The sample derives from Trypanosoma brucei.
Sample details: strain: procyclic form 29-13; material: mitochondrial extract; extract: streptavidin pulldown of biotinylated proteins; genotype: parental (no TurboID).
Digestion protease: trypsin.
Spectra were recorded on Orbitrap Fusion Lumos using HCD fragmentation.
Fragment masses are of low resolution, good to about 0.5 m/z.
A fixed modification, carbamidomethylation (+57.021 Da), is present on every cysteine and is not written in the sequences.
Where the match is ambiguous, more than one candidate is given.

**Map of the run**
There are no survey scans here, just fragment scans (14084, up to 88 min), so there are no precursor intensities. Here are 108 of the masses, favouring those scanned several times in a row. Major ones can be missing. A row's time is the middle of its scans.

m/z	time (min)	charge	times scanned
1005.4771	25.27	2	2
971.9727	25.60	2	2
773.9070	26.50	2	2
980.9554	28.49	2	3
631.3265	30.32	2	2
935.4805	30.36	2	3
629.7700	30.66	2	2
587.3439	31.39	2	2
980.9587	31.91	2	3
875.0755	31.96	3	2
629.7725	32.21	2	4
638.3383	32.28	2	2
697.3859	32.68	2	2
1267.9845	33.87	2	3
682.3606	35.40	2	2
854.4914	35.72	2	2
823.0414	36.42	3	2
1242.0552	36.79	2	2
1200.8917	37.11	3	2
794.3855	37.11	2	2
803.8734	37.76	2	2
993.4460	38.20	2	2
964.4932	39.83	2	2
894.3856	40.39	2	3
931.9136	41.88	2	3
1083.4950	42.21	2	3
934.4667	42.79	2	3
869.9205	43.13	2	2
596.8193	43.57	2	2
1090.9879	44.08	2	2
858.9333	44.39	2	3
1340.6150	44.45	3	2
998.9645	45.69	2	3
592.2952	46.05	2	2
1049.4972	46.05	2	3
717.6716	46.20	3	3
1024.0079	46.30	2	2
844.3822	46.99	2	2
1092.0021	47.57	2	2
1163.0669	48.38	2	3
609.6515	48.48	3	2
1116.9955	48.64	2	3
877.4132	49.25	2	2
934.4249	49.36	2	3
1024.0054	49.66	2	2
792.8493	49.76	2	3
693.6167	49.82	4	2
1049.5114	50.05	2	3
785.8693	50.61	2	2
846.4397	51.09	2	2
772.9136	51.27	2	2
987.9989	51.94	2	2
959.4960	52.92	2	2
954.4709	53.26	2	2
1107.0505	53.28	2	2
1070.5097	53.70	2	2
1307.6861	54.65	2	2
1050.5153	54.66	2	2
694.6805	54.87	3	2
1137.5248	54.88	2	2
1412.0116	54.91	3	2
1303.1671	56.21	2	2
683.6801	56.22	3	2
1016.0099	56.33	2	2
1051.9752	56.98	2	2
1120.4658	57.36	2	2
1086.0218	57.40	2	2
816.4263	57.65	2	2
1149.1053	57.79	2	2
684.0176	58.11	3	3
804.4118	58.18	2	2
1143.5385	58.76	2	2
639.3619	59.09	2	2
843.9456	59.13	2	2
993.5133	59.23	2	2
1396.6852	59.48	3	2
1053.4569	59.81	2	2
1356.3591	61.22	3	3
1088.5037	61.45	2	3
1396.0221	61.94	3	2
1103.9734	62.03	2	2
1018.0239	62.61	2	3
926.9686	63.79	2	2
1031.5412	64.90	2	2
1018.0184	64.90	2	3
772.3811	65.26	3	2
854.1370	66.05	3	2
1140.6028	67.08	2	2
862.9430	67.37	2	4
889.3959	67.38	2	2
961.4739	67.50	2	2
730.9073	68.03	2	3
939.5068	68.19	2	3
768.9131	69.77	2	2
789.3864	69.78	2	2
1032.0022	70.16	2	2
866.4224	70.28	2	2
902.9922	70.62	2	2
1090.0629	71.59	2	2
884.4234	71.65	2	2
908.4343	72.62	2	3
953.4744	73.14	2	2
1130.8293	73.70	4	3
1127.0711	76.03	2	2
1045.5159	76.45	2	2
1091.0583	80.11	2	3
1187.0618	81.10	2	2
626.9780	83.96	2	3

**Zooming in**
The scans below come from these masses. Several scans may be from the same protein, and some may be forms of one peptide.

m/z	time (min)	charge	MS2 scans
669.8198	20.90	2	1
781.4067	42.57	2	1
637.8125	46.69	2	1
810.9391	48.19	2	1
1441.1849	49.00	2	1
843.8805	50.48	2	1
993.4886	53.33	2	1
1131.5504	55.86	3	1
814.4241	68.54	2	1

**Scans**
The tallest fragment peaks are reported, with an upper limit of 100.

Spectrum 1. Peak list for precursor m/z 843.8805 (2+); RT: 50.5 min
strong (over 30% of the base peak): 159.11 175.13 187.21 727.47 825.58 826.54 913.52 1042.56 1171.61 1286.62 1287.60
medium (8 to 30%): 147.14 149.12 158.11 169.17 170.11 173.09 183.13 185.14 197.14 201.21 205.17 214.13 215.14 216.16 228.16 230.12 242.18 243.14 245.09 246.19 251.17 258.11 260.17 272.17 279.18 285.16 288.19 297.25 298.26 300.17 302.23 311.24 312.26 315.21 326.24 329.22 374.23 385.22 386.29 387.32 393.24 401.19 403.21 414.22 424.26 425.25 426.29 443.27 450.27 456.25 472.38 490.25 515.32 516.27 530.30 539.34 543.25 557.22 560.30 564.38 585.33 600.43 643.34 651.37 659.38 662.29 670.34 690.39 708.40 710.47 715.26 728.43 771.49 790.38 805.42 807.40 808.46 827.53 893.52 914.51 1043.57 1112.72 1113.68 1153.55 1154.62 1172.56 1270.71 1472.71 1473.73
Call: ITWDEEADYNGFAR, secure, 99%
Protein: Uncharacterized protein (Tb09.211.2530, Q38DQ3)
Identified fragments:
* 175.13 = y1
* 246.19 = y2
* 393.24 = y3
* 450.27 = y4
* 564.38 = y5
* 727.47 = y6
* 913.52 = y8
* 1042.56 = y9
* 1171.61 = y10
* 1286.62 = y11
* 1472.71 = y12
* 215.14 = b2
* 401.19 = b3
* 710.47 = y6-NH3
* 1153.55 = y10-H2O
* 197.14 = b2-H2O
* 187.21 = a2
* 159.11 = immonium W
* 728.43 = y6 isotope
* 914.51 = y8 isotope
* 1043.57 = y9 isotope
* 1172.56 = y10 isotope
* 1287.60 = y11 isotope
* 1473.73 = y12 isotope

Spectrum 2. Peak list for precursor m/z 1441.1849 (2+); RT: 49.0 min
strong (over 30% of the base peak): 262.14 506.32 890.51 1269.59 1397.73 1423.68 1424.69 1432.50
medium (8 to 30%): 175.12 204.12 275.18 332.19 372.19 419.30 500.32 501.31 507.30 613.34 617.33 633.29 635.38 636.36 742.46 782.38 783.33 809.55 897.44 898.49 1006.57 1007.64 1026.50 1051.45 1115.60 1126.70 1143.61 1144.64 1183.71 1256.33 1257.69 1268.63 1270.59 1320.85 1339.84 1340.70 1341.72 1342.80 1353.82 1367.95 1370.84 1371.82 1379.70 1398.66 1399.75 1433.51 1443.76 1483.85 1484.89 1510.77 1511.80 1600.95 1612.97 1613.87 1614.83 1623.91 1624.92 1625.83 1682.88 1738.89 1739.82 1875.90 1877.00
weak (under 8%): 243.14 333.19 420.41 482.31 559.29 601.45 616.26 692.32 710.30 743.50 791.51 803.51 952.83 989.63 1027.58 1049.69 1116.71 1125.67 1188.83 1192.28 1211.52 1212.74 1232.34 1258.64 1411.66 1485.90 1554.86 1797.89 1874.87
Call: LEKEIETYHN[Deamidated]LLEGGQEDFESSGAGK, probable, 85%
Protein: Keratin, type I cytoskeletal 9 (KRT9, P35527, Homo sapiens) (or a close relative), a common contaminant
Identified fragments:
* 204.12 = y2
* 275.18 = y3
* 332.19 = y4
* 419.30 = y5
* 506.32 = y6
* 635.38 = y7
* 782.38 = y8
* 897.44 = y9
* 1026.50 = y10
* 1211.52 = y12
* 1268.63 = y13
* 1397.73 = y14
* 1510.77 = y15
* 1623.91 = y16
* 1738.89 = y17
* 1875.90 = y18
* 1256.33 = y23++
* 243.14 = b2
* 500.32 = b4
* 613.34 = b5
* 742.46 = b6
* 1006.57 = b8
* 1143.61 = b9
* 1258.64 = b10
* 1371.82 = b11
* 1484.89 = b12
* 1613.87 = b13
* 1188.83 = b20++
* 1232.34 = b21++
* 1339.84 = b24++
* 617.33 = y7-H2O
* 803.51 = y16-H2O++
* 482.31 = b4-H2O
* 989.63 = b8-NH3
* 1125.67 = b9-H2O
* 1126.70 = b9-NH3
* 1353.82 = b11-H2O
* 1115.60 = a9
* 1432.50 = parent-H2O++
* 420.41 = y5 isotope
* 507.30 = y6 isotope
* 636.36 = y7 isotope
* 783.33 = y8 isotope
* 1027.58 = y10 isotope
* 1144.64 = b9 isotope
* 1398.66 = y14 isotope
* 1485.90 = b12 isotope
* 1511.80 = y15 isotope
* 1614.83 = b13 isotope
* 1624.92 = y16 isotope
* 1739.82 = y17 isotope
* 1877.00 = y18 isotope

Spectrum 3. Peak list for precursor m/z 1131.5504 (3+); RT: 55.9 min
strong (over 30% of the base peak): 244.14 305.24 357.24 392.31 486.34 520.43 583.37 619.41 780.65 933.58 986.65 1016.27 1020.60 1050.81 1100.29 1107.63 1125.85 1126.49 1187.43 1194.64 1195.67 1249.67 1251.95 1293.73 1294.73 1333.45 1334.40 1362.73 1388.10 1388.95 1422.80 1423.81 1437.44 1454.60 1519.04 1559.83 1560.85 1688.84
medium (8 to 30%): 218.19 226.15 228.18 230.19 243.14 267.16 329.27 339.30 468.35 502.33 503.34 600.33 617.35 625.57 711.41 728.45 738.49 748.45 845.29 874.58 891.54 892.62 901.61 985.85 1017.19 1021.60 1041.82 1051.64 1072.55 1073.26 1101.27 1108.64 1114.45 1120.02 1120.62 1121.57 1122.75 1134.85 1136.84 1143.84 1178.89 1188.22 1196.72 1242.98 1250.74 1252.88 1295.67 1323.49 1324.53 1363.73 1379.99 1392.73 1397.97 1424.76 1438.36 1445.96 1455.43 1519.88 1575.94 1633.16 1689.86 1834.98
Call: KDIENQYETQITQIEHEVSSSGQEVQSSAK, secure, 99%
Protein: Keratin, type I cytoskeletal 9 (KRT9, P35527, Homo sapiens) (or a close relative), a common contaminant
Identified fragments:
* 218.19 = y2
* 305.24 = y3
* 392.31 = y4
* 520.43 = y5
* 619.41 = y6
* 748.45 = y7
* 933.58 = y9
* 1107.63 = y11
* 1194.64 = y12
* 1293.73 = y13
* 1422.80 = y14
* 1559.83 = y15
* 780.65 = y15++
* 1688.84 = y16
* 845.29 = y16++
* 901.61 = y17++
* 1016.27 = y19++
* 1072.55 = y20++
* 1136.84 = y21++
* 1251.95 = y23++
* 1333.45 = y24++
* 1454.60 = y26++
* 1519.04 = y27++
* 1633.16 = y29++
* 244.14 = b2
* 357.24 = b3
* 486.34 = b4
* 600.33 = b5
* 728.45 = b6
* 891.54 = b7
* 1121.57 = b9
* 1249.67 = b10
* 625.57 = b10++
* 1362.73 = b11
* 1100.29 = b18++
* 1143.84 = b19++
* 1323.49 = b23++
* 1388.10 = b24++
* 1437.44 = b25++
* 502.33 = y5-H2O
* 503.34 = y5-NH3
* 226.15 = b2-H2O
* 339.30 = b3-H2O
* 468.35 = b4-H2O
* 583.37 = b5-NH3
* 711.41 = b6-NH3
* 874.58 = b7-NH3
* 1041.82 = b17-H2O++
* 1134.85 = b19-H2O++
* 329.27 = a3
* 1020.60 = y10 or b8
* 1050.81 = b17++ or y28+++
* 1187.43 = y22++ or b20++
* 1125.85 = parent-H2O+++
* 892.62 = b7 isotope
* 1108.64 = y11 isotope
* 1122.75 = b9 isotope
* 1195.67 = y12 isotope
* 1250.74 = b10 isotope
* 1294.73 = y13 isotope
* 1363.73 = b11 isotope
* 1423.81 = y14 isotope
* 1560.85 = y15 isotope
* 1689.86 = y16 isotope

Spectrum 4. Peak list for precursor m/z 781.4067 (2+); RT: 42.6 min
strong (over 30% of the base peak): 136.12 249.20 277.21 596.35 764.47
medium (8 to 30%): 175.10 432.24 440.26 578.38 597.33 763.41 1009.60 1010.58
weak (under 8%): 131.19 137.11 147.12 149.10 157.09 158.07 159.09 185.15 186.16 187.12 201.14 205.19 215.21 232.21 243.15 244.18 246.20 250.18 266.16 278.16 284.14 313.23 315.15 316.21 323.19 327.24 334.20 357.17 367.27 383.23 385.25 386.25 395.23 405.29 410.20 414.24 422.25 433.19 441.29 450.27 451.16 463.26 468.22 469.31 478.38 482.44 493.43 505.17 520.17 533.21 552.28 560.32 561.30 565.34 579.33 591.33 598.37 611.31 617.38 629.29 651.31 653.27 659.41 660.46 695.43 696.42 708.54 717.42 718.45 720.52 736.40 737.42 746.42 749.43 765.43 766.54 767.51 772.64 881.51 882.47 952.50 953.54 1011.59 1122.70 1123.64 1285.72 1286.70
Call: YLYLGADAVPNTHK, secure, 99%
Protein: 40S ribosomal protein S10, putative (Tb10.70.1690, Q38B67)
Identified fragments:
* 147.12 = y1
* 284.14 = y2
* 385.25 = y3
* 596.35 = y5
* 695.43 = y6
* 766.54 = y7
* 881.51 = y8
* 952.50 = y9
* 1009.60 = y10
* 1122.70 = y11
* 1285.72 = y12
* 277.21 = b2
* 440.26 = b3
* 266.16 = y2-H2O
* 367.27 = y3-H2O
* 578.38 = y5-H2O
* 749.43 = y7-NH3
* 432.24 = y8-H2O++
* 422.25 = b3-H2O
* 249.20 = a2
* 597.33 = y5 isotope
* 696.42 = y6 isotope
* 767.51 = y7 isotope
* 882.47 = y8 isotope
* 953.54 = y9 isotope
* 1010.58 = y10 isotope
* 1123.64 = y11 isotope
* 1286.70 = y12 isotope

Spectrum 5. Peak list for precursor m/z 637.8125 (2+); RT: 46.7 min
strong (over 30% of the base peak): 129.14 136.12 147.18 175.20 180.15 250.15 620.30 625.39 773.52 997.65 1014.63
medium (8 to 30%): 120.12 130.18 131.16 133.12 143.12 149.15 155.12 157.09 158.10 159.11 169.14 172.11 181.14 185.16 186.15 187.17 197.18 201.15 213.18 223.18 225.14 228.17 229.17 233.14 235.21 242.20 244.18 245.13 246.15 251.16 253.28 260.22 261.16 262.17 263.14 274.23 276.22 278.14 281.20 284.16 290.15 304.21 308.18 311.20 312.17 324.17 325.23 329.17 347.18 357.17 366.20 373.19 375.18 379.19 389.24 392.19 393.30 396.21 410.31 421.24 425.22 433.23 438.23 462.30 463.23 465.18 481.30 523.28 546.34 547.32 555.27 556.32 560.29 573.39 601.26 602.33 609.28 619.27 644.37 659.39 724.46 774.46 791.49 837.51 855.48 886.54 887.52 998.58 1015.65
Call: NYCLVYSDIK, secure, 99%
Protein: deoxyribose-phosphate aldolase (Tb07.10C21.320, Q582I3)
Identified fragments:
* 147.18 = y1
* 260.22 = y2
* 462.30 = y4
* 625.39 = y5
* 724.46 = y6
* 837.51 = y7
* 997.65 = y8
* 278.14 = b2
* 438.23 = b3
* 129.14 = y1-H2O
* 242.20 = y2-H2O
* 421.24 = b3-NH3
* 250.15 = a2
* 523.28 = a4
* 410.31 = a3 or y7-H2O++
* 136.12 = immonium Y
* 998.58 = y8 isotope

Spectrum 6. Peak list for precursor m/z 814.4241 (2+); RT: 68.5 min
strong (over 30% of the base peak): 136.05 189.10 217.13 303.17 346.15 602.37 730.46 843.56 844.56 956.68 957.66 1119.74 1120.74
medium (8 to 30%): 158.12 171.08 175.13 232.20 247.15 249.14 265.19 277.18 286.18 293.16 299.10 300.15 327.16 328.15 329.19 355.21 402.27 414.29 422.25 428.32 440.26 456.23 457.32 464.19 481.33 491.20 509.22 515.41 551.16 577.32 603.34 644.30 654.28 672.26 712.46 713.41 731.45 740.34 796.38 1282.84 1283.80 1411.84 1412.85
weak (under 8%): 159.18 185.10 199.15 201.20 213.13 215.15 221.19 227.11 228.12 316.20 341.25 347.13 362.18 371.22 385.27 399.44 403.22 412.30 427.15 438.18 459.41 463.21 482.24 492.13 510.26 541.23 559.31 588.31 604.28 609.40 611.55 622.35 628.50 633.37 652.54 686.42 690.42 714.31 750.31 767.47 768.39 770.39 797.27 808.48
Call: SEEYYLLQSLVAGR, secure, 99%
Protein: C3H1-type domain-containing protein (Tb11.46.0009, Q386W1)
Identified fragments:
* 175.13 = y1
* 232.20 = y2
* 303.17 = y3
* 402.27 = y4
* 515.41 = y5
* 602.37 = y6
* 730.46 = y7
* 843.56 = y8
* 422.25 = y8++
* 956.68 = y9
* 1119.74 = y10
* 1282.84 = y11
* 1411.84 = y12
* 217.13 = b2
* 346.15 = b3
* 509.22 = b4
* 672.26 = b5
* 158.12 = y1-NH3
* 215.15 = y2-NH3
* 286.18 = y3-NH3
* 385.27 = y4-NH3
* 712.46 = y7-H2O
* 713.41 = y7-NH3
* 199.15 = b2-H2O
* 328.15 = b3-H2O
* 491.20 = b4-H2O
* 654.28 = b5-H2O
* 767.47 = b6-H2O
* 189.10 = a2
* 481.33 = a4
* 644.30 = a5
* 136.05 = immonium Y
* 403.22 = y4 isotope
* 492.13 = b4-H2O isotope
* 510.26 = b4 isotope
* 603.34 = y6 isotope
* 714.31 = y7-NH3 isotope
* 731.45 = y7 isotope
* 844.56 = y8 isotope
* 957.66 = y9 isotope
* 1120.74 = y10 isotope
* 1283.80 = y11 isotope
* 1412.85 = y12 isotope

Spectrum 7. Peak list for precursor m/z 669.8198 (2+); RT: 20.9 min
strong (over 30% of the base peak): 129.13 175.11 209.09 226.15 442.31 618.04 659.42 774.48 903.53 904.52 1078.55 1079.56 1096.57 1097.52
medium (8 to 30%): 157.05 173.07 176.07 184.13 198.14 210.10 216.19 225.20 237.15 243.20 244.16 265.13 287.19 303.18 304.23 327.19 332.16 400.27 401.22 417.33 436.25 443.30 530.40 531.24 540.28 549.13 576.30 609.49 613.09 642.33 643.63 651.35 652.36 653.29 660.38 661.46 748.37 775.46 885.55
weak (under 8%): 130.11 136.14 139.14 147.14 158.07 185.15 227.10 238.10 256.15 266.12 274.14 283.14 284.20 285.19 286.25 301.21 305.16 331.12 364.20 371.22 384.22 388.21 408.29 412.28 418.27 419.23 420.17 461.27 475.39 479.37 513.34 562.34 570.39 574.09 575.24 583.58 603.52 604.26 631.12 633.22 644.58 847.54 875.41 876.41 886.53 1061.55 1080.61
Call: QSYGKPNGTCAR, probable, 90%
Protein: 60S ribosomal protein L10, putative (Tb09.211.0110, Q38EC5)
Identified fragments:
* 175.11 = y1
* 903.53 = y8
* 562.34 = y10++
* 216.19 = b2
* 436.25 = b4
* 157.05 = y1-H2O
* 885.55 = y8-H2O
* 198.14 = b2-H2O
* 419.23 = b4-NH3
* 408.29 = a4
* 136.14 = immonium Y
* 904.52 = y8 isotope

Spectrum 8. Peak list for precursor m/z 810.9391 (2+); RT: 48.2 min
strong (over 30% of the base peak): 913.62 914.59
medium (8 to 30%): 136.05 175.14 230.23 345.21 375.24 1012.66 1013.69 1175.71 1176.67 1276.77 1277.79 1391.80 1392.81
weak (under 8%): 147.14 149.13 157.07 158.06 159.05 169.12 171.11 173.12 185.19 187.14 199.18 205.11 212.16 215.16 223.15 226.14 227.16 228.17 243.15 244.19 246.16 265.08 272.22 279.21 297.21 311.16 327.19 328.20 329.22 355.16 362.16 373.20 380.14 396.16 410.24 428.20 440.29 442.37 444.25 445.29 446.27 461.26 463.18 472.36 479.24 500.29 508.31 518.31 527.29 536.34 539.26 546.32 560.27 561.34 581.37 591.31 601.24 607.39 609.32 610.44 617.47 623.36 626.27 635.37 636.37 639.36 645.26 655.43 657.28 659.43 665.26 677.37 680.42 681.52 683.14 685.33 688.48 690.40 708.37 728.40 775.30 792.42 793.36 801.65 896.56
Call: TKDTYVPQALESLR, secure, 99%
Protein: 60S ribosomal protein L10, putative (Tb09.211.0110, Q38EC5)
Identified fragments:
* 175.14 = y1
* 375.24 = y3
* 617.47 = y5
* 688.48 = y6
* 913.62 = y8
* 1012.66 = y9
* 1175.71 = y10
* 1276.77 = y11
* 1391.80 = y12
* 230.23 = b2
* 345.21 = b3
* 446.27 = b4
* 609.32 = b5
* 708.37 = b6
* 896.56 = y8-NH3
* 212.16 = b2-H2O
* 327.19 = b3-H2O
* 428.20 = b4-H2O
* 591.31 = b5-H2O
* 690.40 = b6-H2O
* 581.37 = a5
* 680.42 = a6
* 136.05 = immonium Y
* 610.44 = b5 isotope
* 914.59 = y8 isotope
* 1013.69 = y9 isotope
* 1176.67 = y10 isotope
* 1277.79 = y11 isotope
* 1392.81 = y12 isotope

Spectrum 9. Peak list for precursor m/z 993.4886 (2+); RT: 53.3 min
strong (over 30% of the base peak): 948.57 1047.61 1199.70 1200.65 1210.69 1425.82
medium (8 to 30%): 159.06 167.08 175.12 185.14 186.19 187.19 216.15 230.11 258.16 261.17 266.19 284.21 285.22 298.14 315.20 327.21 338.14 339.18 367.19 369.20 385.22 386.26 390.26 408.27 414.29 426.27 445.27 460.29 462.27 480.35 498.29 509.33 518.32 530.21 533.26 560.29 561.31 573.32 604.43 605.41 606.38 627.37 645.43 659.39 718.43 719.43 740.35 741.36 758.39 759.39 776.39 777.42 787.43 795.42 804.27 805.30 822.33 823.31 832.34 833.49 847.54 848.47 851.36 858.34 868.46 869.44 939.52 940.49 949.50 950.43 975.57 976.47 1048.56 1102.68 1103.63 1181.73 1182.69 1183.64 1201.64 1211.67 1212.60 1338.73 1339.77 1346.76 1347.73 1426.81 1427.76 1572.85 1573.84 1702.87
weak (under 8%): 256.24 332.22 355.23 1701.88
Call: VGQEFSQYVTEISQSQR, secure, 99%
Protein: Transmembrane protein 188 (Tb08.29O4.629, Q57VL8)
Identified fragments:
* 175.12 = y1
* 390.26 = y3
* 518.32 = y4
* 605.41 = y5
* 718.43 = y6
* 847.54 = y7
* 948.57 = y8
* 1047.61 = y9
* 1210.69 = y10
* 1338.73 = y11
* 1425.82 = y12
* 1572.85 = y13
* 1701.88 = y14
* 285.22 = b3
* 414.29 = b4
* 561.31 = b5
* 776.39 = b7
* 939.52 = b8
* 758.39 = b7-H2O
* 533.26 = a5
* 606.38 = y5 isotope
* 719.43 = y6 isotope
* 848.47 = y7 isotope
* 949.50 = y8 isotope
* 1048.56 = y9 isotope
* 1211.67 = y10 isotope
* 1339.77 = y11 isotope
* 1426.81 = y12 isotope
* 1573.84 = y13 isotope
* 1702.87 = y14 isotope

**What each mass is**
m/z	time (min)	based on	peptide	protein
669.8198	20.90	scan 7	QSYGKPNGTCAR	60S ribosomal protein L10, putative (Q38EC5)
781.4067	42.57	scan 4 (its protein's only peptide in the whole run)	YLYLGADAVPNTHK	40S ribosomal protein S10, putative (Q38B67) (rests on one peptide)
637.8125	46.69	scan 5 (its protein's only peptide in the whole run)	NYCLVYSDIK	Tb07.10C21.320 (rests on one peptide)
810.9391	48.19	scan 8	TKDTYVPQALESLR	60S ribosomal protein L10, putative (Q38EC5)
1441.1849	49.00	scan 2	LEKEIETYHN[Deamidated]LLEGGQEDFESSGAGK	KRT9 of Homo sapiens (or a close relative), a contaminant
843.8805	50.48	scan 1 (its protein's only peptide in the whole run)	ITWDEEADYNGFAR	Uncharacterized protein (Q38DQ3) (rests on one peptide)
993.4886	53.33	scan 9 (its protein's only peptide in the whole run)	VGQEFSQYVTEISQSQR	Tb08.29O4.629 (rests on one peptide)
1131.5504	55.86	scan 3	KDIENQYETQITQIEHEVSSSGQEVQSSAK	KRT9 of Homo sapiens (or a close relative), a contaminant
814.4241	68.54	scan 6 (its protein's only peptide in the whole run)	SEEYYLLQSLVAGR	C3H1-type domain-containing protein (Q386W1) (rests on one peptide)

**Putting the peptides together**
- Scans 2 and 3: 2 peptides of Keratin, type I cytoskeletal 9 (KRT9, P35527, Homo sapiens), a common contaminant. These scans cover residues 339-368 and 447-472 of its 623 residues.
- Scans 7 and 8: 2 peptides of 60S ribosomal protein L10, putative (Tb09.211.0110, Q38EC5). These scans cover residues 117-128 and 140-153 of its 213 residues.